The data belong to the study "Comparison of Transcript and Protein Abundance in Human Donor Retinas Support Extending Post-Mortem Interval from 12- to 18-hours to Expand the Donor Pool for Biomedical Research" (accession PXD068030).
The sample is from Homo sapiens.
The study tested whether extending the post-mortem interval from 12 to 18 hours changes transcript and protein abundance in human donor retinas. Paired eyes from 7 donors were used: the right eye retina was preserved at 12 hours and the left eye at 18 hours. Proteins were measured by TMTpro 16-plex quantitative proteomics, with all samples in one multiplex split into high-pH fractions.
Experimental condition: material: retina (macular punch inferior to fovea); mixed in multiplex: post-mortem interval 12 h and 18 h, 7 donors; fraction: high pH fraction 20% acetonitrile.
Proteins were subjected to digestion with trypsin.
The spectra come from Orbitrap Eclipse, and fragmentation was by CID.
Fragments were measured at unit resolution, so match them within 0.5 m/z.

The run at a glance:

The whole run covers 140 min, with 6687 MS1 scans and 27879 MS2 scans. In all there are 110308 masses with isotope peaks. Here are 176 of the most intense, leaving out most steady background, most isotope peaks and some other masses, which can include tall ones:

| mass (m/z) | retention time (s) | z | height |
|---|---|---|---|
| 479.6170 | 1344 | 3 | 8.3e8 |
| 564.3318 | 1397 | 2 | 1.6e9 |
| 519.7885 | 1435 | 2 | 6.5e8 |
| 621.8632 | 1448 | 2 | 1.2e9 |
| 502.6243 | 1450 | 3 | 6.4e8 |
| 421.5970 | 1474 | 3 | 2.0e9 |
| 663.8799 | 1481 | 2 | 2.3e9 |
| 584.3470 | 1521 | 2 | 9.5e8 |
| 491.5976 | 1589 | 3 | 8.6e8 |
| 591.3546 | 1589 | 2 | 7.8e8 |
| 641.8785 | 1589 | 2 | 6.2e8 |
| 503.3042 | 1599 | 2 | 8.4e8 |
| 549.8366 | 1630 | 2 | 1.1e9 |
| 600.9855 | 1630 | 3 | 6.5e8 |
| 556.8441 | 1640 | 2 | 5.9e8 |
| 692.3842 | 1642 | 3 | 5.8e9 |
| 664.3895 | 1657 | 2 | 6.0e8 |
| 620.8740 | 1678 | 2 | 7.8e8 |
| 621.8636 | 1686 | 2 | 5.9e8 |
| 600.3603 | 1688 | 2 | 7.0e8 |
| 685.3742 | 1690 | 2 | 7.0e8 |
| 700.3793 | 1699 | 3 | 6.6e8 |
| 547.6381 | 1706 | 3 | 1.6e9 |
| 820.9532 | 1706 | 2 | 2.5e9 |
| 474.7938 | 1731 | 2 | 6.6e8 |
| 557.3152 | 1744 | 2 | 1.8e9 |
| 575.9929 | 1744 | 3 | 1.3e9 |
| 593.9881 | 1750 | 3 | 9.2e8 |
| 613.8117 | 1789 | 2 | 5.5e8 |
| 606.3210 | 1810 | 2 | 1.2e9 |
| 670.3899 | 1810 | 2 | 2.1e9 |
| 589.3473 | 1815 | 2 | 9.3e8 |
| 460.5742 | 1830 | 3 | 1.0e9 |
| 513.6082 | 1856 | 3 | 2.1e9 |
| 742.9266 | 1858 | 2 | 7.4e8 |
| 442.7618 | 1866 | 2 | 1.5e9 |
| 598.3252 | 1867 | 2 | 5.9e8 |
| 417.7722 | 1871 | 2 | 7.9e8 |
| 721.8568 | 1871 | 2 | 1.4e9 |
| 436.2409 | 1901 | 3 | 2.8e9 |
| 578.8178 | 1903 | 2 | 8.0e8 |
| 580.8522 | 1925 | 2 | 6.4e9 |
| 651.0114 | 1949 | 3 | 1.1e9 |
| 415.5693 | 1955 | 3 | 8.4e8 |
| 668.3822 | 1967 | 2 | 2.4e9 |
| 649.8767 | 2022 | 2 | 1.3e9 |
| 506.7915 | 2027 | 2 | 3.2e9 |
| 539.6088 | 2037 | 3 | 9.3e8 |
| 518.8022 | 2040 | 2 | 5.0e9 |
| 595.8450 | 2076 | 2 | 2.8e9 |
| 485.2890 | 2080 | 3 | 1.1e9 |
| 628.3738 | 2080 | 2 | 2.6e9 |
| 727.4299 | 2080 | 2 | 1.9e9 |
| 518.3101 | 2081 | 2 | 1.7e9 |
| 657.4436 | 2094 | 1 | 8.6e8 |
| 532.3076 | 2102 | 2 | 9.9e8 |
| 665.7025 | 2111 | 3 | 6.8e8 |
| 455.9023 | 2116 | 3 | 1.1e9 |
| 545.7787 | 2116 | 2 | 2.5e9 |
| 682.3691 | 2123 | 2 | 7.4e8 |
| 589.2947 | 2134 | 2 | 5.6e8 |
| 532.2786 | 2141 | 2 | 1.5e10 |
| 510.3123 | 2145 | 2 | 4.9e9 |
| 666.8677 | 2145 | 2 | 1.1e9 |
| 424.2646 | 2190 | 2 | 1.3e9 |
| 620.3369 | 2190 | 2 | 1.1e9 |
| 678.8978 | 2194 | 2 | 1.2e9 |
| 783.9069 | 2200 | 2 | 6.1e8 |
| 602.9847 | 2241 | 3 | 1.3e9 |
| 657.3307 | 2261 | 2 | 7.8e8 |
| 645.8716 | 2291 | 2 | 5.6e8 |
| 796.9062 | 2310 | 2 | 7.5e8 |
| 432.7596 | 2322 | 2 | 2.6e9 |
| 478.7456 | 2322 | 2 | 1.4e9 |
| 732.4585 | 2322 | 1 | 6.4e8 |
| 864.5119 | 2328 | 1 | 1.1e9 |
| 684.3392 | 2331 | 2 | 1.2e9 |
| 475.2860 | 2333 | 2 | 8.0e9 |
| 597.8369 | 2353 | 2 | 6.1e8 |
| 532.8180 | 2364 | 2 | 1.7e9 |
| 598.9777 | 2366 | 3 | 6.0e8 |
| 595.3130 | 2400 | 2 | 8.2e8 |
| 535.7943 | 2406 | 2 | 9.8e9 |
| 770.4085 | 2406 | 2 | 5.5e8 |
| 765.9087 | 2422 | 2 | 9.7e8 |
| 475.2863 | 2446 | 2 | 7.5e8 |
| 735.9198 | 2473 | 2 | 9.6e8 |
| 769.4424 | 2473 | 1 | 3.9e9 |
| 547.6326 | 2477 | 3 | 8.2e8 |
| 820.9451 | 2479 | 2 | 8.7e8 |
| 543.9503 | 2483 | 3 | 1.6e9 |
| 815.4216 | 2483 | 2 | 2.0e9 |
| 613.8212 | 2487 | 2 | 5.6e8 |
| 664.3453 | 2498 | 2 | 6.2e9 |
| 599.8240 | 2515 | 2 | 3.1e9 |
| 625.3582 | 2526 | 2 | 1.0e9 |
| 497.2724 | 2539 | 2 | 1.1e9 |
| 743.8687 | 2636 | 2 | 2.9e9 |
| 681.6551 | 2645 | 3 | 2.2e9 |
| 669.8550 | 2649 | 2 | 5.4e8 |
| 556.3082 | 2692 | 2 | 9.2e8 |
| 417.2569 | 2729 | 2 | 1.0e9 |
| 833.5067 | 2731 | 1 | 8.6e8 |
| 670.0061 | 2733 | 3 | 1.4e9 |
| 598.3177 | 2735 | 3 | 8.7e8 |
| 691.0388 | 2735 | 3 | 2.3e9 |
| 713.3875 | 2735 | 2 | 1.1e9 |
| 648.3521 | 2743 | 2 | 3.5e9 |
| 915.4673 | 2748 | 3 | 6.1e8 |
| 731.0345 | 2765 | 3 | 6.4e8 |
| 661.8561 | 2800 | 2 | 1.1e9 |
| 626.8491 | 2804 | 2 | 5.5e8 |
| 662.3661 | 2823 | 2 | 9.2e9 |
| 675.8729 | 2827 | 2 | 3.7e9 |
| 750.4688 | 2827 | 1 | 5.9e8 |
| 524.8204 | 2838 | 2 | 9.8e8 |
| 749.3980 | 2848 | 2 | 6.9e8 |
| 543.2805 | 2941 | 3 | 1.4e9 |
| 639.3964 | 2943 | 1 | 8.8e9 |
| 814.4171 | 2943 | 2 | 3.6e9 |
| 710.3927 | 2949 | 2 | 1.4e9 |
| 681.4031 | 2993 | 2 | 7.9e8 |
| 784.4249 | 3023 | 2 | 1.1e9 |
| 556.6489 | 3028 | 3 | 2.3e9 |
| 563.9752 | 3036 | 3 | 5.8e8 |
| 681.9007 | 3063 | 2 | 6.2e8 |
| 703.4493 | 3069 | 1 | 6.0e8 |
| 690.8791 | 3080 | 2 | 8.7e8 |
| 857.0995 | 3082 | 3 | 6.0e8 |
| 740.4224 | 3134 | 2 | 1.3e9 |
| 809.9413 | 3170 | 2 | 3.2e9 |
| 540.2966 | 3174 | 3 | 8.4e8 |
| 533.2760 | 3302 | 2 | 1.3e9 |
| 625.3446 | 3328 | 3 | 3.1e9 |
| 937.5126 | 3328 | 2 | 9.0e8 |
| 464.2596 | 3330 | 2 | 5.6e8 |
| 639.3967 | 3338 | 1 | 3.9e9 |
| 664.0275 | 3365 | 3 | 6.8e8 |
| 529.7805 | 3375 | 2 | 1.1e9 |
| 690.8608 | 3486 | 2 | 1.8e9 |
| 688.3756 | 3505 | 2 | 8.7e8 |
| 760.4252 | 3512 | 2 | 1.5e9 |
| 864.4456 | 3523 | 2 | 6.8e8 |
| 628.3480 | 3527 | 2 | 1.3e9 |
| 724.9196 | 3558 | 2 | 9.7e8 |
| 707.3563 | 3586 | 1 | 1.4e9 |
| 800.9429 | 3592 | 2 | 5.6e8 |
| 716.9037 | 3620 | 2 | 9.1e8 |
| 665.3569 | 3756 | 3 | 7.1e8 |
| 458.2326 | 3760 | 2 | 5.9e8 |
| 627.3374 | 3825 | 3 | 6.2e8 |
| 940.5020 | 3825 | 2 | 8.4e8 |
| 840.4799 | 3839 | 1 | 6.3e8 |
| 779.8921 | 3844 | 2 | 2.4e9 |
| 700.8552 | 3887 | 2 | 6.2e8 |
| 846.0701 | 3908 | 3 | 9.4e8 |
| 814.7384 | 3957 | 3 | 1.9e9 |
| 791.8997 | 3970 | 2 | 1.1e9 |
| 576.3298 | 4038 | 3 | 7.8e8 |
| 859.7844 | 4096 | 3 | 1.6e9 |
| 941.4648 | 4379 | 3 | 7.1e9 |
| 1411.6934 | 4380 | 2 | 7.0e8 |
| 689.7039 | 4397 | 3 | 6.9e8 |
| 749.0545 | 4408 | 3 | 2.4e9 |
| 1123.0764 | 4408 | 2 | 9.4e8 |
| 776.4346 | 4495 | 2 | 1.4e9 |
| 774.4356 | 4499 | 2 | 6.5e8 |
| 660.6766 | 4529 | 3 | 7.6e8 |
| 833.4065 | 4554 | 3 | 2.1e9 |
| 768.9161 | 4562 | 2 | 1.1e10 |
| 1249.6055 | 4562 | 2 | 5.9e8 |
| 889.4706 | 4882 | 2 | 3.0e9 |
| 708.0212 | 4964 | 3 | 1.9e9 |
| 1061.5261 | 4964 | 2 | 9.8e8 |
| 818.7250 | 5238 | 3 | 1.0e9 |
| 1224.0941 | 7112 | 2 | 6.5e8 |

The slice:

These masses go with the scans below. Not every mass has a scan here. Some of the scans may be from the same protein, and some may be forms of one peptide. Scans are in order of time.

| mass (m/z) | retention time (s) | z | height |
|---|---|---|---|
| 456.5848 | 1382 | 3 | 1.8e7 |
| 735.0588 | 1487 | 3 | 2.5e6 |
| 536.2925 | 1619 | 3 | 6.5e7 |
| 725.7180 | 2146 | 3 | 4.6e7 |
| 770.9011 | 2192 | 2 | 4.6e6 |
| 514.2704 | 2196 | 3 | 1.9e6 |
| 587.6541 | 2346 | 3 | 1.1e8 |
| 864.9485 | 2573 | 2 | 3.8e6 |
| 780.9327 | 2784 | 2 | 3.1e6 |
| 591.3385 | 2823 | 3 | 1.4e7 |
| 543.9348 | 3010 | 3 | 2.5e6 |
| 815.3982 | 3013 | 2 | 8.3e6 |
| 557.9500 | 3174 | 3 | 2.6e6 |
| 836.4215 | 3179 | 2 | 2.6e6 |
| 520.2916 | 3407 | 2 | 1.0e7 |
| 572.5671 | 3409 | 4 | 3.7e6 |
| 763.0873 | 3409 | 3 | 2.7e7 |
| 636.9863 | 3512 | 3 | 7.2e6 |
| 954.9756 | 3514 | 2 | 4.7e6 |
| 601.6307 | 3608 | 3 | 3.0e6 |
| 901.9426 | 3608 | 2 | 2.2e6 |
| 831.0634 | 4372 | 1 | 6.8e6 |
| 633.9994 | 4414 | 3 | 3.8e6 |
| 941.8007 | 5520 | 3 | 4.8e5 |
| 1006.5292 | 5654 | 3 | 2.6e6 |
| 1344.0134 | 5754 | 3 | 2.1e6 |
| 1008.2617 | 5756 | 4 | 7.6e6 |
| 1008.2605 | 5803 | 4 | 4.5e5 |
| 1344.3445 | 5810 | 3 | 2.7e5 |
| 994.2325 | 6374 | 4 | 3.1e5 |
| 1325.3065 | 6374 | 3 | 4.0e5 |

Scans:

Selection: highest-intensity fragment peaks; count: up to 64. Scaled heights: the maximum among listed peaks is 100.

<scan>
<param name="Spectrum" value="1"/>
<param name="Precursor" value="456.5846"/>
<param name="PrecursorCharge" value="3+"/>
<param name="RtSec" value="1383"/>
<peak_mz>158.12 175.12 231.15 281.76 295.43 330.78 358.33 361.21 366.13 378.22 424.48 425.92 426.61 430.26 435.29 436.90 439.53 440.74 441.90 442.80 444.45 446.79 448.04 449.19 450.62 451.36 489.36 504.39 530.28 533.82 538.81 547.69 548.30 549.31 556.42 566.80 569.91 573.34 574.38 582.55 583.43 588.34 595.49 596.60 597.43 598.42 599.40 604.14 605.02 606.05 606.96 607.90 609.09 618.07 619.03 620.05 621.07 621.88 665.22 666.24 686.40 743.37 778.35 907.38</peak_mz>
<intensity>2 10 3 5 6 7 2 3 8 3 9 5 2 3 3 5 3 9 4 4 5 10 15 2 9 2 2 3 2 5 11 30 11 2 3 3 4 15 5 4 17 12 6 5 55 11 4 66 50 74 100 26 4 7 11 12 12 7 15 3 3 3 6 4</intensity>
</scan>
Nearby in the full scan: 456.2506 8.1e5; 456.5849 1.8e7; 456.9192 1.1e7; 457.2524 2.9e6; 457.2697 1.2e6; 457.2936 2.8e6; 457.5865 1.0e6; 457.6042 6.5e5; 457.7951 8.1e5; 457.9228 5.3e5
Annotated peaks:
y1 +R: 175.12
y3 +SV: 361.21
y4 +S: 448.04
y6 +GC[Carbamidomethyl]: 665.22
y7 +L: 778.35
y8 +E: 907.38
b6^2: 504.39
b7^2 +S: 547.69
b8^2 +V: 597.43
b2-NH3: 573.34
b7-H2O^2: 538.81
b8-H2O^2: 588.34
prec-H2O^3: 450.62
y4 13C: 449.19
b2-NH3 13C: 574.38
y6 13C: 666.24
Ranked matches: {"[TMTpro]-RELGC[Carbamidomethyl]SSVR": "very strong, 99%"}
Protein: Ketosamine-3-kinase (FN3KRP, Q9HA64)

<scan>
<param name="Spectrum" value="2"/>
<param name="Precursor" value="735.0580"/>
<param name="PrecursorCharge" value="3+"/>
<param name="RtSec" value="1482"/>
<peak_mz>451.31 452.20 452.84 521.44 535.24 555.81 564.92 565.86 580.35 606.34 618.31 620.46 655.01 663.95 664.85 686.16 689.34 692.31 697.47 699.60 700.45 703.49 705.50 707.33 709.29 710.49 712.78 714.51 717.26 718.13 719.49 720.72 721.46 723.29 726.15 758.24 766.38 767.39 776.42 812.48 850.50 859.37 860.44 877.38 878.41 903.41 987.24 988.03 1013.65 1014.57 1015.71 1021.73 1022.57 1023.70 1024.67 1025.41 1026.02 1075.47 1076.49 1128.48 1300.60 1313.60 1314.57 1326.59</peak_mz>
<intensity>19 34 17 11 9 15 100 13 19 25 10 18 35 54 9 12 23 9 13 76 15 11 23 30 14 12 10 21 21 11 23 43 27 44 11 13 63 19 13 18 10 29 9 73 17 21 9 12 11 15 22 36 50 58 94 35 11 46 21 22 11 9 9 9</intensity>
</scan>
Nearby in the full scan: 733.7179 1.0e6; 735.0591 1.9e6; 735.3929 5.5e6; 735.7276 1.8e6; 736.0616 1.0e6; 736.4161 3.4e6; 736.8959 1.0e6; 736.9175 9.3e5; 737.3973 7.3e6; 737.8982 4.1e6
Annotated peaks:
y1 +K[TMTpro]: 451.31
y2 +E: 580.35
y3 +E: 709.29
y4 +G: 766.38
y5 +H: 903.41
y5^2: 452.20
y7 +PQ: 1128.48
y7^2: 564.92
y9 +PT: 1326.59
y9^2: 663.95
y10^2 +T: 714.51
y14^2: 850.50
b5: 618.31
b6 +A: 689.34
b7 +S: 776.42
b10 +TPT: 1075.47
b12 +PQ: 1300.60
b13^2 +H: 719.49
b15^2 +GE: 812.48
y3-NH3: 692.31
b8-H2O: 859.37
b7-H2O or y11^2: 758.24
b8 or b16^2: 877.38
y4 13C: 767.39
b8-H2O 13C: 860.44
b10 13C: 1076.49
Ranked matches: {"[TMTpro]-GAAGGASTPTPQHGEEK[TMTpro]": "very strong, 99%"}
Protein: Leucine zipper putative tumor suppressor 3 (LZTS3, O60299)

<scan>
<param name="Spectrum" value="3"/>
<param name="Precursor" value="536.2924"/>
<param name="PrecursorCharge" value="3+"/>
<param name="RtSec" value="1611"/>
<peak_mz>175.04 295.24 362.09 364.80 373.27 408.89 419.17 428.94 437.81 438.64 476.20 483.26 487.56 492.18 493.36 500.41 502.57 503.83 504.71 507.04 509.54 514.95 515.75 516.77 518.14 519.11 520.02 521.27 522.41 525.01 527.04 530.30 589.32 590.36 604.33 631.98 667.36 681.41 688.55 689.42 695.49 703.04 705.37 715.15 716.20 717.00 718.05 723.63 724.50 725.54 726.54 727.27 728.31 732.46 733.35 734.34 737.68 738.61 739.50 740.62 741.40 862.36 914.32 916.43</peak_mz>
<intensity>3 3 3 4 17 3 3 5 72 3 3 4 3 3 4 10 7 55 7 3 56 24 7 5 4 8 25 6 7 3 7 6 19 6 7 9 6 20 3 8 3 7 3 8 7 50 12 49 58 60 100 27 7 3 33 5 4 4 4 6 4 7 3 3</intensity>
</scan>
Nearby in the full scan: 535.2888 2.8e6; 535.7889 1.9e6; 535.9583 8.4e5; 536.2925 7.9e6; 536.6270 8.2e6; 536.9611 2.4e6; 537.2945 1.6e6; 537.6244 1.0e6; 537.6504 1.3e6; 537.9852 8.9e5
Annotated peaks:
y1 +R: 175.04
y4 +FVA: 492.18
y5 +P: 589.32
y6^2 +R: 373.27
y7^2 +E: 437.81
b1 +[TMTpro]-G: 362.09
b2 +G: 419.17
b3 +G: 476.20
b4 +Q: 604.33
b5 +E: 733.35
b6 +E: 862.36
b7^2 +R: 509.54
b9^2 +PF: 631.98
b10^2 +V: 681.41
b11^2 +A: 717.00
y5 13C: 590.36
b5 13C: 734.34
Ranked matches: {"[TMTpro]-GGGQEERPFVAR": "very strong, 99%"}
Protein: Ketosamine-3-kinase (FN3KRP, Q9HA64)

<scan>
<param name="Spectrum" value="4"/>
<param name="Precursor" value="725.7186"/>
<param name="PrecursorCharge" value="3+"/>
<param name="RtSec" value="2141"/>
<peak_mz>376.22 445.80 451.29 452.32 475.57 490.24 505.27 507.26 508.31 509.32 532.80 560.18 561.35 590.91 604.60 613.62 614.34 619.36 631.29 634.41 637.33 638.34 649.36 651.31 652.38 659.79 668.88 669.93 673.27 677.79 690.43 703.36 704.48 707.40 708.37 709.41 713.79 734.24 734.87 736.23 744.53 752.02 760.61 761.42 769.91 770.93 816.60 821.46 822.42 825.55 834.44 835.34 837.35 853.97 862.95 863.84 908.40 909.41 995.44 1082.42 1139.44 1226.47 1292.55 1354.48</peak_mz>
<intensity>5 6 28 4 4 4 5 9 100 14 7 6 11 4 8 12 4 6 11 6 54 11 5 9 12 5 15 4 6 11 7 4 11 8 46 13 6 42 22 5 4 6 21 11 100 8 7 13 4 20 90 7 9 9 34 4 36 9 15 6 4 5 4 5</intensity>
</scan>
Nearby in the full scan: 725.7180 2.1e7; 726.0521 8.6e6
Annotated peaks:
y1 +K[TMTpro]: 451.29
y2 +G: 508.31
y3 +E: 637.33
y4 +A: 708.37
y5 +L: 821.46
y9^2: 590.91
y10^2 +S: 634.41
b1 +[TMTpro]-A: 376.22
b2 +E: 505.27
b4 +GS: 649.36
b5 +S: 736.23
b6 +T: 837.35
b7 +A: 908.40
b8 +S: 995.44
b9 +S: 1082.42
b10 +G: 1139.44
b11 +S: 1226.47
b11^2: 613.62
b12 +Q: 1354.48
b12^2: 677.79
b13^2 +L: 734.24
b14^2 +A: 769.91
b15^2 +E: 834.44
b16^2 +G: 862.95
y2-H2O: 490.24
y3-H2O: 619.36
y4-H2O: 690.43
b4-H2O: 631.29
b9-H2O^2: 532.80
b10-H2O^2: 561.35
b12-H2O^2: 668.88
b15-H2O^2: 825.55
b16-H2O^2: 853.97
y1 13C: 452.32
y2 13C: 509.32
y3 13C: 638.34
y4 13C: 709.41
y5 13C: 822.42
b7 13C: 909.41
Ranked matches: {"[TMTpro]-AEGSSTASSGSQLAEGK[TMTpro]": "very strong, 99%"}
Protein: Constitutive coactivator of PPAR-gamma-like protein 1 (FAM120A, Q9NZB2)

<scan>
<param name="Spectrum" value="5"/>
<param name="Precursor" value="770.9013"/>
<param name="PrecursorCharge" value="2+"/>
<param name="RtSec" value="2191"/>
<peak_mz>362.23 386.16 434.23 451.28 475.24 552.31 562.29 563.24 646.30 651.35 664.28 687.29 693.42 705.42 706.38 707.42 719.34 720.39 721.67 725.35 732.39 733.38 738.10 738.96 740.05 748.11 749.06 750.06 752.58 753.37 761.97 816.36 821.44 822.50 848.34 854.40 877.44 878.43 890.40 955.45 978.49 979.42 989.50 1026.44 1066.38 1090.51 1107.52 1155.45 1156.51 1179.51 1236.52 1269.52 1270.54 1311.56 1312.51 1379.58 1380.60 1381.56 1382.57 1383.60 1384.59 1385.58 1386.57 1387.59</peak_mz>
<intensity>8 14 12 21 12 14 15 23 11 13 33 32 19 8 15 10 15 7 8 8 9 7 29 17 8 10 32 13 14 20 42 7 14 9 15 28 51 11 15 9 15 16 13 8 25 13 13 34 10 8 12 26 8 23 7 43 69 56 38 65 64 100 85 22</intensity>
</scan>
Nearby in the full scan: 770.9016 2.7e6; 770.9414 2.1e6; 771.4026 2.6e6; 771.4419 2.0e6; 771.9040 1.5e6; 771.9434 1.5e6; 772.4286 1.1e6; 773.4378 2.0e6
Annotated peaks:
y3 +NPR: 386.16
y6 +TAE: 687.29
y7 +E: 816.36
y8 +Y: 979.42
y9 +S: 1066.38
y10 +L: 1179.51
b1 +[TMTpro]-G: 362.23
b2 +L: 475.24
b3 +S: 562.29
b4 +Y: 725.35
b5 +E: 854.40
b6 +T: 955.45
b7 +A: 1026.44
b8 +E: 1155.45
b9 +N: 1269.52
prec-H2O^2: 761.97
b8 13C: 1156.51
b9 13C: 1270.54
Ranked matches: {"[TMTpro]-GLSYETAENPR": "very strong, 99%"}
Protein: Reticulon-1 (RTN1, Q16799)

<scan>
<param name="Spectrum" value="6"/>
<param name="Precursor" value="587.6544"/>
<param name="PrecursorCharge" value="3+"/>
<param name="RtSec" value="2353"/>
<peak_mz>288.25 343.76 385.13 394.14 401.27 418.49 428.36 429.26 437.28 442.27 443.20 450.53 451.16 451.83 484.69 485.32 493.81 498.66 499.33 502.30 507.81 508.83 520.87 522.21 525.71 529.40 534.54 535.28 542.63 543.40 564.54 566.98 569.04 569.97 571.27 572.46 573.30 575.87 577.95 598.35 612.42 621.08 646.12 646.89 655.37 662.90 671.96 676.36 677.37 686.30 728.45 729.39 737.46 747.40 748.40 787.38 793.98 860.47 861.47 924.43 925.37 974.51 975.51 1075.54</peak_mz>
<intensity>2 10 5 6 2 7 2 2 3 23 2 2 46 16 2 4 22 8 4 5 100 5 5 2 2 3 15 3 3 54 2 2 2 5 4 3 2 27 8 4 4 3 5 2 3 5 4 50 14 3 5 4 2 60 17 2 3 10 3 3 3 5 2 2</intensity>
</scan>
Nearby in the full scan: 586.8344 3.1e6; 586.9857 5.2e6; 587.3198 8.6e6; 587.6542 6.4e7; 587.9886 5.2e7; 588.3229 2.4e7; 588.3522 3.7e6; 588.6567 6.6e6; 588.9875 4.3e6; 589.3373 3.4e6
Annotated peaks:
y2 +LR: 288.25
y3 +L: 401.27
y4 +T: 502.30
y6 +SS: 676.36
y7 +A: 747.40
y8 +L: 860.47
y9 +N: 974.51
y10 +T: 1075.54
b1 +[TMTpro]-H: 442.27
b2 +E: 571.27
b3 +D: 686.30
b3^2: 343.76
b4 +T: 787.38
b4^2: 394.14
b5^2 +N: 451.16
b6^2 +L: 507.81
b7^2 +A: 543.40
b12^2: 793.98
y4-NH3: 485.32
b7-H2O^2: 534.54
b1 13C: 443.20
y6 13C: 677.37
y7 13C: 748.40
y8 13C: 861.47
y9 13C: 975.51
Ranked matches: {"[TMTpro]-HEDTNLASSTLLR": "strong, 85%", "[TMTpro]-HEDTNLASSTIIR": "very weak, 15%"}
Leucine and isoleucine cannot be told apart here.
Protein: Arrestin-C (ARR3, P36575) (or a close relative)

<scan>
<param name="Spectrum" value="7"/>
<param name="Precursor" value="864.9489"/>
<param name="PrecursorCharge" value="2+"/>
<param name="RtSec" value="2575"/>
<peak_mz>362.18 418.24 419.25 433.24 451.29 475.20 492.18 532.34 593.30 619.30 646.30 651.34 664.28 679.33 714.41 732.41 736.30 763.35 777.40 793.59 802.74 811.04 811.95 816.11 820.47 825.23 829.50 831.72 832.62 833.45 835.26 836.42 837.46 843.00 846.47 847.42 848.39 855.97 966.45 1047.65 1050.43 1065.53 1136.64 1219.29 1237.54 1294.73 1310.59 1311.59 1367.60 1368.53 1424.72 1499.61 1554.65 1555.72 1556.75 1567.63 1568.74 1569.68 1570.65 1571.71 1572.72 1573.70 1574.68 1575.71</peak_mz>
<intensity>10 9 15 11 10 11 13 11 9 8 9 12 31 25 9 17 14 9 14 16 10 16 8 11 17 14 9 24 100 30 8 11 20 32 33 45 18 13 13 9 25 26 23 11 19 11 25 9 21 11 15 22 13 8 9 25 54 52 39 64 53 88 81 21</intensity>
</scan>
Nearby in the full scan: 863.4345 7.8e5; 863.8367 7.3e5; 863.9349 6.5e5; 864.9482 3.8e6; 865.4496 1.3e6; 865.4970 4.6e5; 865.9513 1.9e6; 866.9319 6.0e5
Annotated peaks:
y4: 492.18
y5 +T: 593.30
y6 +A: 664.28
y7 +V: 763.35
y10 +GET: 1050.43
y12 +PY: 1310.59
y13 +G: 1367.60
b1 +[TMTpro]-G: 362.18
b2 +G: 419.25
b4 +PY: 679.33
b5 +G: 736.30
b7 +ET: 966.45
b8 +V: 1065.53
b9 +A: 1136.64
b10 +T: 1237.54
b11 +G: 1294.73
b13 +PY: 1554.65
y3-NH3: 418.24
y4-NH3: 475.20
y6-H2O: 646.30
b6-H2O: 847.42
a4: 651.34
a6: 837.46
prec-H2O^2: 855.97
b6-H2O 13C: 848.39
y12 13C: 1311.59
y13 13C: 1368.53
b13 13C: 1555.72
Ranked matches: {"[TMTpro]-GGPYGETVATGPYR": "very strong, 99%"}
Protein: Constitutive coactivator of PPAR-gamma-like protein 1 (FAM120A, Q9NZB2)

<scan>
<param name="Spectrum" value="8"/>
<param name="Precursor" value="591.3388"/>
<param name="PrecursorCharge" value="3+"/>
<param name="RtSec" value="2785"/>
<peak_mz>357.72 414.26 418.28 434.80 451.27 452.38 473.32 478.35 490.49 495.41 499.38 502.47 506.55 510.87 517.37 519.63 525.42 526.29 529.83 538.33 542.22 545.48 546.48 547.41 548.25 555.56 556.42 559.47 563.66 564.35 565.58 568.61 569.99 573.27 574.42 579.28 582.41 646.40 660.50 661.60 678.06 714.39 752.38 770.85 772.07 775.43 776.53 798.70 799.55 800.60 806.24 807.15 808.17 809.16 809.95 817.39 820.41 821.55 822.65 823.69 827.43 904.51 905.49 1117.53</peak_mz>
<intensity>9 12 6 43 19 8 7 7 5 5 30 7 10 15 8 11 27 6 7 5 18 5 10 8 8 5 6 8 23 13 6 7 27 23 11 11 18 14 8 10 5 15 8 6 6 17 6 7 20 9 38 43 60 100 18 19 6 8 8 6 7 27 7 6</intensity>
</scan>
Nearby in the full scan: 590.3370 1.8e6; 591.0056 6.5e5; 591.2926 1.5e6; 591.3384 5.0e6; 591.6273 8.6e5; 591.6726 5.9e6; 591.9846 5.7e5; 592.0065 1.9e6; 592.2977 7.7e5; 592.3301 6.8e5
Annotated peaks:
y4: 542.22
y7^2 +VNI: 434.80
y8^2 +E: 499.38
y9^2 +E: 563.66
y11^2 +VE: 678.06
b1 +[TMTpro]-L: 418.28
b2 +V: 517.37
b3 +E: 646.40
b4 +E: 775.43
b5 +E: 904.51
b6^2 +V: 502.47
b7 +N: 1117.53
b7^2: 559.47
b11^2: 799.55
b4 13C: 776.53
b5 13C: 905.49
Ranked matches: {"[TMTpro]-LVEEEVNIPNRR": "very strong, 99%"}
Protein: Methionine adenosyltransferase 2 subunit beta (MAT2B, Q9NZL9)

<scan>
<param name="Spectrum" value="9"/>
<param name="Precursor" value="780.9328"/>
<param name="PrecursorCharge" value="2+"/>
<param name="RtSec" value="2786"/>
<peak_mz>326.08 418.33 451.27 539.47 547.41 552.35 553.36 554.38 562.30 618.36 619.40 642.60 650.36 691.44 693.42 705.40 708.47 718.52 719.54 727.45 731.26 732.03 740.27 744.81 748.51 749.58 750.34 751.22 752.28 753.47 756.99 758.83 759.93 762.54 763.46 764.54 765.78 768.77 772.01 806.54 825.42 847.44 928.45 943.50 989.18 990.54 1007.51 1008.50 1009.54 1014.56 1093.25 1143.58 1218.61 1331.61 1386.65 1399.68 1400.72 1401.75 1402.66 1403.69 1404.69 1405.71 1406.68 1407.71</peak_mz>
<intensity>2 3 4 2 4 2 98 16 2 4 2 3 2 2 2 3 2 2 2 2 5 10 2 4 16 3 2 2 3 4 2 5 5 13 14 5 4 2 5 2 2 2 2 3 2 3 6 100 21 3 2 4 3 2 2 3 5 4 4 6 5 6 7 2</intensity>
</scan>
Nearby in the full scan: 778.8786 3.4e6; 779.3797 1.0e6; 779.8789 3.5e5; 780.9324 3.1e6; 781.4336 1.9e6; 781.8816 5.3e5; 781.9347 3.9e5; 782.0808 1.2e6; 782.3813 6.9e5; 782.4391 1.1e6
Annotated peaks:
y5: 553.36
y9: 943.50
y10 +A: 1014.56
y11 +E: 1143.58
b1 +[TMTpro]-L: 418.33
b2 +E: 547.41
b3 +A: 618.36
b4 +S: 705.40
b7 +TSD: 1008.50
b9 +PL: 1218.61
b7-H2O: 990.54
prec-H2O^2: 772.01
y5 13C: 554.38
b3 13C: 619.40
b7 13C: 1009.54
Ranked matches: {"[TMTpro]-LEASTSDPLPAR": "very strong, 99%"}
Protein: PH and SEC7 domain-containing protein 1 (PSD, A5PKW4)

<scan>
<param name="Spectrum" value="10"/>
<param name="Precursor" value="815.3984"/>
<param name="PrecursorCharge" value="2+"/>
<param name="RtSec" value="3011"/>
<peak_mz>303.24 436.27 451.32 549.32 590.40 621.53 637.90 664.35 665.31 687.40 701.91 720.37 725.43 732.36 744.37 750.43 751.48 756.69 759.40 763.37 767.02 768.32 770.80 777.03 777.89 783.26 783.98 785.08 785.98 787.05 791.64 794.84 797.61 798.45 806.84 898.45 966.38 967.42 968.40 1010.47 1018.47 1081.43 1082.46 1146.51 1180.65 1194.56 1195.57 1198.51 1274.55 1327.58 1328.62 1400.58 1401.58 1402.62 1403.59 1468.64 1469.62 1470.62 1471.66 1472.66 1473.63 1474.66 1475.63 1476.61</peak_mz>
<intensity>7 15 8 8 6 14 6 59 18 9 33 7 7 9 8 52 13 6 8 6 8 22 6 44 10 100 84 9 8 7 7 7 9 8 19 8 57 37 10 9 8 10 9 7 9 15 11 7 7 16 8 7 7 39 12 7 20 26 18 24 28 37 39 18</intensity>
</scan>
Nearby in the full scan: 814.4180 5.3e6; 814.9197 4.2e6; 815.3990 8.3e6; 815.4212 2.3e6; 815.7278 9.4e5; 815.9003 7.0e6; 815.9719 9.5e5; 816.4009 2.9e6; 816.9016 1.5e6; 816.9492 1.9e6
Annotated peaks:
y2 +QR: 303.24
y6: 732.36
y8 +SF: 966.38
y9 +D: 1081.43
y10 +I: 1194.56
b1 +[TMTpro]-M: 436.27
b2 +I: 549.32
b3 +D: 664.35
b5 +SF: 898.45
b8 +GNE: 1198.51
b9 +E: 1327.58
b8-H2O: 1180.65
b3 13C: 665.31
y8 13C: 967.42
y10 13C: 1195.57
b9 13C: 1328.62
Ranked matches: {"[TMTpro]-MIDSFGNEEQR": "very strong, 99%"}
Protein: Isobutyryl-CoA dehydrogenase, mitochondrial (ACAD8, Q9UKU7)

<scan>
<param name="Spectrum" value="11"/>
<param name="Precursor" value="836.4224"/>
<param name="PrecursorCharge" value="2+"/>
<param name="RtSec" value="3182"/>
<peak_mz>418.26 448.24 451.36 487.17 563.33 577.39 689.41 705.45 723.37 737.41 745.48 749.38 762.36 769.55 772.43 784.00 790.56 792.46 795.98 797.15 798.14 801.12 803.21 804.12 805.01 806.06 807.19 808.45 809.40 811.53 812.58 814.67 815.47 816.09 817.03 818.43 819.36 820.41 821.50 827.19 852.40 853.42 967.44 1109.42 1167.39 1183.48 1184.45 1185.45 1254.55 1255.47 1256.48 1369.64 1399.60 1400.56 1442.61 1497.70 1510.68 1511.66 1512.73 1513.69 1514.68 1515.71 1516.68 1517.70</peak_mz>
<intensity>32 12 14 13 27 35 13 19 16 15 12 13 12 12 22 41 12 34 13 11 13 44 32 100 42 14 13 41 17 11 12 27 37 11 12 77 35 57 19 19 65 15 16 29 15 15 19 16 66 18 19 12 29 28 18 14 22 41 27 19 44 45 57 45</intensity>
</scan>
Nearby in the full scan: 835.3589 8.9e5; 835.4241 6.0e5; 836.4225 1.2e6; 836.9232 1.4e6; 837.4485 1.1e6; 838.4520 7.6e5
Annotated peaks:
y4: 563.33
y6 +C[Carbamidomethyl]E: 852.40
y7 +D: 967.44
y9 +AE: 1167.39
y10 +S: 1254.55
b1 +[TMTpro]-I: 418.26
b4 +SAE: 705.45
b5 +D: 820.41
b7 +C[Carbamidomethyl]E: 1109.42
b8 +F: 1256.48
b9 +I: 1369.64
b10 +Q: 1497.70
b5 13C: 821.50
y6 13C: 853.42
y10 13C: 1255.47
Ranked matches: {"[TMTpro]-ISAEDC[Carbamidomethyl]EFIQR": "very strong, 99%"}
Protein: V-type proton ATPase subunit H (ATP6V1H, Q9UI12)

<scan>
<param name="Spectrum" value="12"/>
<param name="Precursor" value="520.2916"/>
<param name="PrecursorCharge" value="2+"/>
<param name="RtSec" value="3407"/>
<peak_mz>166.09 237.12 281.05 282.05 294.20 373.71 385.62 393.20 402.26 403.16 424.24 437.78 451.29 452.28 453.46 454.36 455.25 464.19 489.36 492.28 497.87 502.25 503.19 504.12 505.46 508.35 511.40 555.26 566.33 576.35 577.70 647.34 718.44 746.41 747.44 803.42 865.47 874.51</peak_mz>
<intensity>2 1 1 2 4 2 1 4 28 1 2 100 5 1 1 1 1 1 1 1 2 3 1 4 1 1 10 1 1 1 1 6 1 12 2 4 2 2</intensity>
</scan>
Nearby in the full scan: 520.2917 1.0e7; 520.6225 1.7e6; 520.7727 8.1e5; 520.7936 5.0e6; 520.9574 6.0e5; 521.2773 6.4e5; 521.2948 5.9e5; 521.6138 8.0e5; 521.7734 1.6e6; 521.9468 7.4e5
Annotated peaks:
y1 +F: 166.09
y2 +A: 237.12
y3 +G: 294.20
y4 +V: 393.20
b4: 647.34
b5 +V: 746.41
b6 +G: 803.42
b7 +A: 874.51
prec-H2O^2: 511.40
b5 13C: 747.44
Ranked matches: {"[TMTpro]-EAAAVGAF": "very strong, 99%"}
Protein: Methionine adenosyltransferase 2 subunit beta (MAT2B, Q9NZL9)

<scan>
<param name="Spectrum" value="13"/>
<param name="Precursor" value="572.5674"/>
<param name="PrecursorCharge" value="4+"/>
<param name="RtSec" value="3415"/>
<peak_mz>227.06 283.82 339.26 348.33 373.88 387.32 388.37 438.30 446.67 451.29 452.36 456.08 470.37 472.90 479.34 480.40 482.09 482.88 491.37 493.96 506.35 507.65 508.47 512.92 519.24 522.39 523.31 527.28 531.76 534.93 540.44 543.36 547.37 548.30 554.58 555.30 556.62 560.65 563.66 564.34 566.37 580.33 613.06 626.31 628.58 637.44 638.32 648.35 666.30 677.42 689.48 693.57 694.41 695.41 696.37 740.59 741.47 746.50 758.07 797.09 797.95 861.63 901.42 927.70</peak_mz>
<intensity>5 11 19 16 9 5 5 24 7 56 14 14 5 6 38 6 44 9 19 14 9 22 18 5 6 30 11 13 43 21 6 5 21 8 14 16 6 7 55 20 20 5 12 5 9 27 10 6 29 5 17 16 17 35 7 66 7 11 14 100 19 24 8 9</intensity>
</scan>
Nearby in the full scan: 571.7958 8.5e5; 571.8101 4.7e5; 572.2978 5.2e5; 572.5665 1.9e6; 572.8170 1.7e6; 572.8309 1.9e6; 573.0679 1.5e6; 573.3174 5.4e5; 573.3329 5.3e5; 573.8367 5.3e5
Annotated peaks:
y1 +K[TMTpro]: 451.29
y2 +D: 566.37
y2^2: 283.82
y3 +E: 695.41
y3^2: 348.33
y8^2: 637.44
y10^2 +QL: 758.07
y13^2 +LPE: 927.70
b2 +[TMTpro]-EL: 547.37
b5 +PEQ: 901.42
b10^2: 740.59
b11^2 +I: 797.09
b12^2 +E: 861.63
y3-H2O: 677.42
b3-H2O: 626.31
a2: 519.24
y1 13C: 452.36
y3 13C: 696.37
Ranked matches: {"[TMTpro]-ELPEQLQEHAIEDK[TMTpro]": "very strong, 99%"}
Protein: Scaffold attachment factor B1 (SAFB, Q15424)

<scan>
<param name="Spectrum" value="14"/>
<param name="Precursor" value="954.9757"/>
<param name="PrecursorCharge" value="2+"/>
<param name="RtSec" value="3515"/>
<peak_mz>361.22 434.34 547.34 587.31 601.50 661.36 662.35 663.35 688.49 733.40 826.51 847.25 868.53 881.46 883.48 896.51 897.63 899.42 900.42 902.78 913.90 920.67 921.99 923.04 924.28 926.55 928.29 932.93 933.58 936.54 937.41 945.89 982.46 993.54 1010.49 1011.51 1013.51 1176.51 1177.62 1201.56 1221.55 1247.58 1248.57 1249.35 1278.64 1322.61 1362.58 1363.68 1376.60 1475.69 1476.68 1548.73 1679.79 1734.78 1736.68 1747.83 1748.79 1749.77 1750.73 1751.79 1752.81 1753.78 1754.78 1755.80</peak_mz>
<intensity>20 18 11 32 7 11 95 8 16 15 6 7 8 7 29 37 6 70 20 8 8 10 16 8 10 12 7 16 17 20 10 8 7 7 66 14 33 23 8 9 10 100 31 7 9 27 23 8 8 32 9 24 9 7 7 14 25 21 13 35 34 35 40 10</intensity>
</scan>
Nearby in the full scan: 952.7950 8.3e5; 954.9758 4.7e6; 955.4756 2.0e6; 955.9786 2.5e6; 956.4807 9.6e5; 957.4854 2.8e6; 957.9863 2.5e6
Annotated peaks:
y2 +WR: 361.22
y4 +PE: 587.31
y5 +T: 688.49
y7 +PN: 899.42
y8 +N: 1013.51
y9 +Y: 1176.51
y10 +A: 1247.58
y11 +D: 1362.58
y12 +L: 1475.69
b1 +[TMTpro]-E: 434.34
b2 +L: 547.34
b3 +D: 662.35
b4 +A: 733.40
b5 +Y: 896.51
b6 +N: 1010.49
b8 +PN: 1221.55
b9 +T: 1322.61
b11 +PE: 1548.73
b12 +W: 1734.78
y7-H2O: 881.46
b6-NH3: 993.54
a5: 868.53
a6: 982.46
prec-H2O^2: 945.89
b3 13C: 663.35
b5 13C: 897.63
y7 13C: 900.42
b6 13C: 1011.51
y9 13C: 1177.62
y10 13C: 1248.57
y11 13C: 1363.68
y12 13C: 1476.68
Ranked matches: {"[TMTpro]-ELDAYNPNTPEWR": "very strong, 99%"}
Protein: VPS10 domain-containing receptor SorCS2 (SORCS2, Q96PQ0)

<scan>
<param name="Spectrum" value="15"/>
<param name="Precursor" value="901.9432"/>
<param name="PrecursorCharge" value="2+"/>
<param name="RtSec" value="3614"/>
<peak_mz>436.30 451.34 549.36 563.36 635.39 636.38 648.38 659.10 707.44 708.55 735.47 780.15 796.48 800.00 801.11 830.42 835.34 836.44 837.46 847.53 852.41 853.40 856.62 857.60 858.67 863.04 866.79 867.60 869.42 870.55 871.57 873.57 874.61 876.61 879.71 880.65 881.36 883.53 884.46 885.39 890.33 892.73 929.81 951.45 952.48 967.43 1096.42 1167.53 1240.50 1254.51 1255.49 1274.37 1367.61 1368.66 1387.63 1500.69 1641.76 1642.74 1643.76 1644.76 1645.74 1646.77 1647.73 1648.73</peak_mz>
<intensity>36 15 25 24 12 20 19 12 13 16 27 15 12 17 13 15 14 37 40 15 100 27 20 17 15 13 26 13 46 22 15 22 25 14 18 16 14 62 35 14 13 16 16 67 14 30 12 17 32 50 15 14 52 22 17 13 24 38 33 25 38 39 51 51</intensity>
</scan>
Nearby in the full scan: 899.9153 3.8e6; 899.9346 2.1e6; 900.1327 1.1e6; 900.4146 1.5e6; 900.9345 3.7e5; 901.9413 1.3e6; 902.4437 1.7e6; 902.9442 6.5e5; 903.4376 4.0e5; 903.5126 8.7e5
Against scan 11, this peptide measures about 131.04 Da heavier. The peaks in common include that scan's y4, y6, y7, y9 and y10. Moved by the same mass: that scan's b1 to 549.36 (b2 here), b4 to 836.44 (b5 here), b5 to 951.45 (b6 here), b7 to 1240.50 (b8 here), b8 to 1387.63 (b9 here).
Annotated peaks:
y4: 563.36
y6 +C[Carbamidomethyl]E: 852.41
y7 +D: 967.43
y8 +E: 1096.42
y9 +A: 1167.53
y10 +S: 1254.51
y11 +I: 1367.61
b1 +[TMTpro]-M: 436.30
b2 +I: 549.36
b3 +S: 636.38
b4 +A: 707.44
b5 +E: 836.44
b6 +D: 951.45
b8 +C[Carbamidomethyl]E: 1240.50
b9 +F: 1387.63
b10 +I: 1500.69
y6-NH3: 835.34
y6 13C: 853.40
b6 13C: 952.48
y10 13C: 1255.49
y11 13C: 1368.66
Ranked matches: {"[TMTpro]-MISAEDC[Carbamidomethyl]EFIQR": "very strong, 99%"}
Protein: V-type proton ATPase subunit H (ATP6V1H, Q9UI12)

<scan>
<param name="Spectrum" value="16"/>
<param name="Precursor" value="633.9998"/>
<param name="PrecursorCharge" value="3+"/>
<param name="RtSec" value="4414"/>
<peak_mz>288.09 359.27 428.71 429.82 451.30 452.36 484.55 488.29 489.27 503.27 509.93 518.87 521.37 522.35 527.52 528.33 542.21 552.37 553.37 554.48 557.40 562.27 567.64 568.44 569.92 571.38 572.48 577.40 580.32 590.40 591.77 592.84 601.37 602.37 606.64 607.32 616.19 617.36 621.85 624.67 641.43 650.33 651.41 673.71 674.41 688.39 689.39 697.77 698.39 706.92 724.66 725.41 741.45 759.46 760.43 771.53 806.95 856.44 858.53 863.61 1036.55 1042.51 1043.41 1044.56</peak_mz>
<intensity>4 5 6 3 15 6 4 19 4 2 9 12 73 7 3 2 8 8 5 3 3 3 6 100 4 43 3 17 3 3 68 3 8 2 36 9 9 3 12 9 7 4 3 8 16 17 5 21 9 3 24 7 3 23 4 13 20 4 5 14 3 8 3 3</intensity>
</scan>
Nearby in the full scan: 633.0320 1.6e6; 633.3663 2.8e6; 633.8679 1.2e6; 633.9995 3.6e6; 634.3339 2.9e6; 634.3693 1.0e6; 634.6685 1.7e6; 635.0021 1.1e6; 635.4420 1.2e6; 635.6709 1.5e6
Annotated peaks:
y2 +LR: 288.09
y3 +A: 359.27
y4 +E: 488.29
y5 +L: 601.37
y6 +S: 688.39
y7 +A: 759.46
y8 +V: 858.53
y10 +GE: 1044.56
b2 +[TMTpro]-QM[Oxidation]: 580.32
b4 +FE: 856.44
b6 +GE: 1042.51
b7^2 +V: 571.38
b8^2 +A: 606.64
b9^2 +S: 650.33
b10^2 +L: 706.92
b11^2 +E: 771.53
b12^2 +A: 806.95
b13^2 +L: 863.61
b10-H2O^2: 697.77
a2: 552.37
y4 13C: 489.27
y5 13C: 602.37
y6 13C: 689.39
y7 13C: 760.43
b6 13C: 1043.41
Ranked matches: {"[TMTpro]-QM[Oxidation]FEGEVASLEALR": "strong, 90%"}
Protein: Fructosamine-3-kinase (FN3K, Q9H479)

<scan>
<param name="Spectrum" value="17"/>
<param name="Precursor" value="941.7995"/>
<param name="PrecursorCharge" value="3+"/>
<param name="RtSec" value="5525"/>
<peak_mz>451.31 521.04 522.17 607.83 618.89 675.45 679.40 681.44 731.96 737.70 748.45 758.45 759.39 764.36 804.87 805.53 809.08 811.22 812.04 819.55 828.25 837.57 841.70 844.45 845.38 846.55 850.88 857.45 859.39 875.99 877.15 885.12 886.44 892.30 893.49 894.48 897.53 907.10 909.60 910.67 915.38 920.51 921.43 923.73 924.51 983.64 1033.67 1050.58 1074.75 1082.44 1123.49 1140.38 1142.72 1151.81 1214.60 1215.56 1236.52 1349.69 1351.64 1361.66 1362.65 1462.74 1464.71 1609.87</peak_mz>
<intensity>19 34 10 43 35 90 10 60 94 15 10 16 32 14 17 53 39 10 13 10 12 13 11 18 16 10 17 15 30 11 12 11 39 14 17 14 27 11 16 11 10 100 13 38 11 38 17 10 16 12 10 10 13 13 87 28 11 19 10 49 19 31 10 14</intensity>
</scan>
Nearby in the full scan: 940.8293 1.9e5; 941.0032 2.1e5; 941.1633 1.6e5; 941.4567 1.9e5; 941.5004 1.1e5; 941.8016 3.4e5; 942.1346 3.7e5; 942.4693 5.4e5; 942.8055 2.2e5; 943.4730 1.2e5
Annotated peaks:
y1 +K[TMTpro]: 451.31
y7: 1214.60
y7^2: 607.83
y8 +F: 1361.66
y8^2: 681.44
y11^2 +LII: 850.88
b5: 764.36
b6 +E: 893.49
b8 +DD: 1123.49
b9 +L: 1236.52
b9^2: 618.89
b10 +I: 1349.69
b10^2: 675.45
b11 +I: 1462.74
b11^2: 731.96
b12 +F: 1609.87
b12^2: 805.53
y7 13C: 1215.56
y8 13C: 1362.65
Ranked matches: {"[TMTpro]-TSGN[Deamidated]VEDDLIIFPDDC[Carbamidomethyl]EFK[TMTpro]": "moderate, 80%"}
Protein: Proteasomal ubiquitin receptor ADRM1 (ADRM1, Q16186), if the peptide is right

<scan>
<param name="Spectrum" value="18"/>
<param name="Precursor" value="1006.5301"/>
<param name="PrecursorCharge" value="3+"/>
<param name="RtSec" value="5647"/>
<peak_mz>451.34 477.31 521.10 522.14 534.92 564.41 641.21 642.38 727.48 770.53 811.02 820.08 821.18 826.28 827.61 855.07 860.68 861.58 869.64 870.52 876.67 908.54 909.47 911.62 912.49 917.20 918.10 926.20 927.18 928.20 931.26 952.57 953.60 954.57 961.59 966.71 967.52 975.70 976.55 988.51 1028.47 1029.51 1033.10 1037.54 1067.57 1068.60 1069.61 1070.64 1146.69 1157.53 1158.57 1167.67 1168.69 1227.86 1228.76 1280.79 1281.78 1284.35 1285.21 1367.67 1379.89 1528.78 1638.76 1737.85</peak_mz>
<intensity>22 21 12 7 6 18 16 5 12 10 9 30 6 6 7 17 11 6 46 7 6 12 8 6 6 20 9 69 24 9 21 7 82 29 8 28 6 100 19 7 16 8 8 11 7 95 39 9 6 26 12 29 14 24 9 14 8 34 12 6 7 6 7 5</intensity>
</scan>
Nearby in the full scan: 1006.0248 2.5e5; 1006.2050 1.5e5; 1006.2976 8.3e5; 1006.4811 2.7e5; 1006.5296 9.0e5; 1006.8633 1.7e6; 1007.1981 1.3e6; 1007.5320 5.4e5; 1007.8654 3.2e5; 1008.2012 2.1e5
Annotated peaks:
y1 +K[TMTpro]: 451.34
y2 +L: 564.41
y3 +Y: 727.48
y5 +PE: 953.60
y6 +D: 1068.60
y6^2: 534.92
y7 +V: 1167.67
y8 +L: 1280.79
y8^2: 641.21
y9 +V: 1379.89
y12^2 +DGV: 826.28
y14^2 +PI: 931.26
b9: 1028.47
b10 +E: 1157.53
b12 +PI: 1367.67
b14^2 +DG: 770.53
b15 +V: 1638.76
b15^2: 820.08
b16 +V: 1737.85
b16^2: 869.64
b17^2 +L: 926.20
b18^2 +V: 975.70
b19^2 +D: 1033.10
b22^2 +PEY: 1227.86
b23^2 +L: 1284.35
b15-H2O^2: 811.02
b16-H2O^2: 860.68
b17-H2O^2: 917.20
b18-H2O^2: 966.71
b4 or y5^2: 477.31
y5 13C: 954.57
b9 13C: 1029.51
y6 13C: 1069.61
b10 13C: 1158.57
y7 13C: 1168.69
y8 13C: 1281.78
Ranked matches: {"DFVDHVDTVEPIDGVVLVDPEYLK[TMTpro]": "very strong, 99%"}
Protein: Arrestin-C (ARR3, P36575)

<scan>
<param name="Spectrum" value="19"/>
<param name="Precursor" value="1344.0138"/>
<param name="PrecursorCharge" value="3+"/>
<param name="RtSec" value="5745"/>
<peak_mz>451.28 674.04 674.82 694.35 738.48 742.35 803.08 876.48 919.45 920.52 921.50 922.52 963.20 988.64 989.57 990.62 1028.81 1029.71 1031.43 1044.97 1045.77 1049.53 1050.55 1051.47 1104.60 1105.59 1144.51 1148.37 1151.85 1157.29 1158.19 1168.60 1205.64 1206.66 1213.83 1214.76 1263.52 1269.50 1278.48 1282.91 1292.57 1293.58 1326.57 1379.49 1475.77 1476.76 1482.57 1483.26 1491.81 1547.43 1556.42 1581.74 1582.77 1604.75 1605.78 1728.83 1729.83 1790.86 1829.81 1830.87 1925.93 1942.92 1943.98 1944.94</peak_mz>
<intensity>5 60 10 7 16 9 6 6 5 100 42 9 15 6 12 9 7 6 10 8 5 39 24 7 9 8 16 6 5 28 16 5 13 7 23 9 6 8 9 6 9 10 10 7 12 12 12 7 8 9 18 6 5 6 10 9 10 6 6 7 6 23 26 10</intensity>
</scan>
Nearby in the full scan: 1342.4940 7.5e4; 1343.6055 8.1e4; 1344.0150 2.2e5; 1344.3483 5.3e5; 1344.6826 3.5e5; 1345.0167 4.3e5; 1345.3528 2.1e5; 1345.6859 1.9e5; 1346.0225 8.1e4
Annotated peaks:
y1 +K[TMTpro]: 451.28
y3 +NE: 694.35
y5 +PE: 920.52
y6 +E: 1049.53
y9^2 +PSL: 674.04
y10 +E: 1475.77
y10^2: 738.48
y11 +E: 1604.75
y11^2: 803.08
y17^2: 1151.85
y19^2 +DF: 1282.91
y20^2 +S: 1326.57
b5: 876.48
b6 +L: 989.57
b7 +D: 1104.60
b8 +T: 1205.64
b9 +S: 1292.57
b12 +SSD: 1581.74
b13 +F: 1728.83
b15 +TI: 1942.92
b16^2 +L: 1028.81
b18^2 +QE: 1157.29
b19^2 +I: 1213.83
b20^2 +E: 1278.48
b15-NH3: 1925.93
b15-H2O^2: 963.20
y5 13C: 921.50
b6 13C: 990.62
y6 13C: 1050.55
b7 13C: 1105.59
b8 13C: 1206.66
y10 13C: 1476.76
b12 13C: 1582.77
b13 13C: 1729.83
b15 13C: 1943.98
Ranked matches: {"[TMTpro]-ETINNLDTSSSDFTILQEIEEPSLEPENEK[TMTpro]": "very strong, 99%"}
Protein: Scaffold attachment factor B1 (SAFB, Q15424)

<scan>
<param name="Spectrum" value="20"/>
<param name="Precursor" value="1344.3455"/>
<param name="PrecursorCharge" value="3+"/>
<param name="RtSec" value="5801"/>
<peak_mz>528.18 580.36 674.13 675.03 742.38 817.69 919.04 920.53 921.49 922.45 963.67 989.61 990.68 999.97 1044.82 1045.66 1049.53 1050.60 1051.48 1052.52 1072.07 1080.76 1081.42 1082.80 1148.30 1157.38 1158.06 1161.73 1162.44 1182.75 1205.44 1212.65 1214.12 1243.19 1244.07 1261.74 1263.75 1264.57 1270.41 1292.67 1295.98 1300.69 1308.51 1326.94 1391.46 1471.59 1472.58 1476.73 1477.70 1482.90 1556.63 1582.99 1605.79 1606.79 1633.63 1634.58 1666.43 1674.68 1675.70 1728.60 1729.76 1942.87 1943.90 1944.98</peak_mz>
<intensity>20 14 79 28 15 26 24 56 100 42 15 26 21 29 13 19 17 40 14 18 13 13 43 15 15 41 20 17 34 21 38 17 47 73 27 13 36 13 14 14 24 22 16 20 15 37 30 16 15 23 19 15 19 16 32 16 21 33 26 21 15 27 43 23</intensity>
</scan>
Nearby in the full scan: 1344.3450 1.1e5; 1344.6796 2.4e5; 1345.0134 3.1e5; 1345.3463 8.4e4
Annotated peaks:
y2 +EK[TMTpro]: 580.36
y5 +PEN: 920.53
y6 +E: 1049.53
y7 +L: 1162.44
y9^2 +PS: 674.13
y15^2: 1044.82
b6: 989.61
b8 +DT: 1205.44
b9 +S: 1292.67
b13: 1728.60
b15 +TI: 1942.87
b18^2 +LQE: 1157.38
b22^2: 1391.46
b13 13C: 1729.76
Ranked matches: {"[TMTpro]-ETINNLDTSSSDFTILQEIEEPSLEPENEK[TMTpro] picked at isotope +1": "very weak, 35%", "[TMTpro]-ETINNLDTSSSDFTILQEIEEPSLEPEN[Deamidated]EK[TMTpro]": "very weak, 35%", "[TMTpro]-ETINN[Deamidated]LDTSSSDFTILQEIEEPSLEPENEK[TMTpro]": "very weak, 5%", "[TMTpro]-ETIN[Deamidated]NLDTSSSDFTILQEIEEPSLEPENEK[TMTpro]": "very weak, 5%"}
Protein: Scaffold attachment factor B1 (SAFB, Q15424), if the peptide is right

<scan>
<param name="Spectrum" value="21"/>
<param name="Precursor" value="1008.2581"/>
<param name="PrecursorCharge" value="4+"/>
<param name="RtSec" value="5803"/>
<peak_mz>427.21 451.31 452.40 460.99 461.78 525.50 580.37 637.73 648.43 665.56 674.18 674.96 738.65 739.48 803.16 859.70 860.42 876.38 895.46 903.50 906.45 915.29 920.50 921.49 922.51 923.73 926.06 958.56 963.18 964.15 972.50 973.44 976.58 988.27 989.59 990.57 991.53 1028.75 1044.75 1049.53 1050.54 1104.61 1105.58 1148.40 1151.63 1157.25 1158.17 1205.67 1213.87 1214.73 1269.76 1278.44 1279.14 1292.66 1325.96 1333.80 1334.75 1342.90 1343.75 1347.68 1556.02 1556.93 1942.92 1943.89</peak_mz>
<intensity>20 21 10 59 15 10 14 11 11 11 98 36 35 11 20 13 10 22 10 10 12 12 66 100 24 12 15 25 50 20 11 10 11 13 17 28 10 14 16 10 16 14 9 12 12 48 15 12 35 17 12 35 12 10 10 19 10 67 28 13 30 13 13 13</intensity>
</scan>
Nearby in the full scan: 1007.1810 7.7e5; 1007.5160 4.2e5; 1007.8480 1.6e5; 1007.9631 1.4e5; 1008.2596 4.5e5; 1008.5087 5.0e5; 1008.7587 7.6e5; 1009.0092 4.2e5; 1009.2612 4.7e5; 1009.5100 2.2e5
The same neutral mass as scan 19, at another charge. Recurring here: scan 19's b20^2, y1, y5, y6, y9^2, y10^2, y11^2 and y17^2.
Annotated peaks:
y1 +K[TMTpro]: 451.31
y2 +E: 580.37
y5 +PEN: 920.50
y5^2: 460.99
y6 +E: 1049.53
y6^2: 525.50
y9^2 +PSL: 674.18
y10^2 +E: 738.65
y11^2 +E: 803.16
y12^2 +I: 859.70
y14^2 +QE: 988.27
y15^2 +L: 1044.75
y17^2 +TI: 1151.63
b3 +[TMTpro]-ETI: 648.43
b5 +NN: 876.38
b6 +L: 989.59
b7 +D: 1104.61
b8 +T: 1205.67
b9 +S: 1292.66
b15: 1942.92
b16^2 +L: 1028.75
b18^2 +QE: 1157.25
b19^2 +I: 1213.87
b20^2 +E: 1278.44
b21^2 +E: 1342.90
b25^2: 1556.02
y5-NH3: 903.50
b15-H2O^2: 963.18
b21-H2O^2: 1333.80
b7 13C: 1105.58
b15 13C: 1943.89
Ranked matches: {"[TMTpro]-ETINNLDTSSSDFTILQEIEEPSLEPENEK[TMTpro]": "very strong, 99%"}
Protein: Scaffold attachment factor B1 (SAFB, Q15424)

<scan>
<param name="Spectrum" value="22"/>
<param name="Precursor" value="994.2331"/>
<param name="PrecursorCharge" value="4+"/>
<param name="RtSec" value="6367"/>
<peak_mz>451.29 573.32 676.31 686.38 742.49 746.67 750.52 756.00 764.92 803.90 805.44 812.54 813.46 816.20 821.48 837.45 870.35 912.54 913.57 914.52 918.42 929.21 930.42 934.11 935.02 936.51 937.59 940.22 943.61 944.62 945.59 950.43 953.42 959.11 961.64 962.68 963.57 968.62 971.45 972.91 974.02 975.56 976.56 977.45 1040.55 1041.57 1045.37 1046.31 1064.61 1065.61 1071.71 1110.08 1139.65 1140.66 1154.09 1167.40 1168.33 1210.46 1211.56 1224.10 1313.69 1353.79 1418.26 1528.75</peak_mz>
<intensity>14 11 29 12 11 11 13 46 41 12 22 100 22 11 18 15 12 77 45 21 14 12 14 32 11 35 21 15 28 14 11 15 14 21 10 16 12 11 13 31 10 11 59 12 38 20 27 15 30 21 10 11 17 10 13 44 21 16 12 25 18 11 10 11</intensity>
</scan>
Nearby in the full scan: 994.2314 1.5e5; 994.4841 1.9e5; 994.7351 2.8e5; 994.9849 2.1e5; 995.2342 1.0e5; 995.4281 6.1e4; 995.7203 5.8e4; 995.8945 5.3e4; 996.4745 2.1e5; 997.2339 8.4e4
Annotated peaks:
y5: 573.32
y6 +L: 686.38
y8 +PE: 912.54
y9 +Q: 1040.55
y10 +V: 1139.65
y12 +TL: 1353.79
y17^2: 940.22
y19^2 +LP: 1045.37
y20^2 +E: 1110.08
y21^2 +D: 1167.40
y22^2 +I: 1224.10
b4: 750.52
b8: 1210.46
b11 +C[Carbamidomethyl]GT: 1528.75
b11^2: 764.92
b23^2: 1418.26
y8 13C: 913.57
y9 13C: 1041.57
y10 13C: 1140.66
b8 13C: 1211.56
Ranked matches: {"[TMTpro]-NTDDDDDDC[Carbamidomethyl]GTIDELPPDSLITLVQPELPTLSR": "strong, 90%"}
Protein: HEAT repeat-containing protein 5B (HEATR5B, Q9P2D3)

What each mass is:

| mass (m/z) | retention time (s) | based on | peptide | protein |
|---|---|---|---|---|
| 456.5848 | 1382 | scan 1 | [TMTpro]-RELGC[Carbamidomethyl]SSVR | FN3KRP |
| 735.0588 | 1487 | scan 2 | [TMTpro]-GAAGGASTPTPQHGEEK[TMTpro] | LZTS3 |
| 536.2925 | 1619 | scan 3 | [TMTpro]-GGGQEERPFVAR | FN3KRP |
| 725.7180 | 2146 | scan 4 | [TMTpro]-AEGSSTASSGSQLAEGK[TMTpro] | FAM120A |
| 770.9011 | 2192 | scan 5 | [TMTpro]-GLSYETAENPR | RTN1 |
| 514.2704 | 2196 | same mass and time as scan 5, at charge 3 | [TMTpro]-GLSYETAENPR | RTN1 |
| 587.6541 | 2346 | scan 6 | [TMTpro]-HEDTNLASSTLLR | ARR3 (or a close relative) |
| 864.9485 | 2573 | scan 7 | [TMTpro]-GGPYGETVATGPYR | FAM120A |
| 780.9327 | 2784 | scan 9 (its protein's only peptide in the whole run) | [TMTpro]-LEASTSDPLPAR | PSD (rests on one peptide) |
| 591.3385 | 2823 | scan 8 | [TMTpro]-LVEEEVNIPNRR | MAT2B |
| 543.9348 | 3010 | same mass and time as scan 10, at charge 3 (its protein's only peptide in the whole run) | [TMTpro]-MIDSFGNEEQR | ACAD8 (rests on one peptide) |
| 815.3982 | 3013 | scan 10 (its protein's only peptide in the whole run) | [TMTpro]-MIDSFGNEEQR | ACAD8 (rests on one peptide) |
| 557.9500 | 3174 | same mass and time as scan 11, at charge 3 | [TMTpro]-ISAEDC[Carbamidomethyl]EFIQR | ATP6V1H |
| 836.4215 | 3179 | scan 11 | [TMTpro]-ISAEDC[Carbamidomethyl]EFIQR | ATP6V1H |
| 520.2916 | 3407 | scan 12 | [TMTpro]-EAAAVGAF | MAT2B |
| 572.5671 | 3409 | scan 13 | [TMTpro]-ELPEQLQEHAIEDK[TMTpro] | SAFB |
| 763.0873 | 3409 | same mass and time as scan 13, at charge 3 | [TMTpro]-ELPEQLQEHAIEDK[TMTpro] | SAFB |
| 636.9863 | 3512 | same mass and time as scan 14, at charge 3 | [TMTpro]-ELDAYNPNTPEWR | SORCS2 |
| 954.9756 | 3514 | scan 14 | [TMTpro]-ELDAYNPNTPEWR | SORCS2 |
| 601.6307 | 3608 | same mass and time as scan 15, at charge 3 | [TMTpro]-MISAEDC[Carbamidomethyl]EFIQR | ATP6V1H |
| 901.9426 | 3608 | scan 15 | [TMTpro]-MISAEDC[Carbamidomethyl]EFIQR | ATP6V1H |
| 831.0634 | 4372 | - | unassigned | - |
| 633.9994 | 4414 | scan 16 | [TMTpro]-QM[Oxidation]FEGEVASLEALR | FN3K |
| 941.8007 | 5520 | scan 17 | [TMTpro]-TSGN[Deamidated]VEDDLIIFPDDC[Carbamidomethyl]EFK[TMTpro] (uncertain) | ADRM1, if the peptide is right |
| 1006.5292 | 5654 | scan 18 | DFVDHVDTVEPIDGVVLVDPEYLK[TMTpro] | ARR3 |
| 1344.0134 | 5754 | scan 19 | [TMTpro]-ETINNLDTSSSDFTILQEIEEPSLEPENEK[TMTpro] | SAFB |
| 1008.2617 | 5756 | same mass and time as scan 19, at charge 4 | [TMTpro]-ETINNLDTSSSDFTILQEIEEPSLEPENEK[TMTpro] | SAFB |
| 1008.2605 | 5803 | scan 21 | [TMTpro]-ETINNLDTSSSDFTILQEIEEPSLEPENEK[TMTpro] | SAFB |
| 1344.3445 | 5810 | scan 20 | [TMTpro]-ETINNLDTSSSDFTILQEIEEPSLEPENEK[TMTpro] picked at isotope +1 (only a guess) | SAFB, if the peptide is right |
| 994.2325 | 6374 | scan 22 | [TMTpro]-NTDDDDDDC[Carbamidomethyl]GTIDELPPDSLITLVQPELPTLSR | HEATR5B |
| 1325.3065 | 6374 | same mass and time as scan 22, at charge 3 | [TMTpro]-NTDDDDDDC[Carbamidomethyl]GTIDELPPDSLITLVQPELPTLSR | HEATR5B |

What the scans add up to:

- Scans 1 and 3: 2 peptides of Ketosamine-3-kinase (FN3KRP, Q9HA64). These scans cover residues 7-15 and 131-142 of its 309 residues.
- Scans 4 and 7: 2 peptides of Constitutive coactivator of PPAR-gamma-like protein 1 (FAM120A, Q9NZB2). These scans cover residues 503-519 and 895-908 of its 1118 residues.
- Scans 6 and 18: 2 peptides of Arrestin-C (ARR3, P36575). These scans cover residues 22-45 and 292-304 of its 388 residues. 1 of the peptides could also come from a close relative.
- Scans 8 and 12: 2 peptides of Methionine adenosyltransferase 2 subunit beta (MAT2B, Q9NZL9). These scans cover residues 19-30 and 123-130 of its 334 residues.
- Scans 11 and 15: 2 peptides of V-type proton ATPase subunit H (ATP6V1H, Q9UI12). These scans cover residues 41-52 of its 483 residues.
- Scans 13, 19 and 21: 2 peptides of Scaffold attachment factor B1 (SAFB, Q15424). These scans cover residues 173-216 of its 915 residues. Scan 20 may belong here too.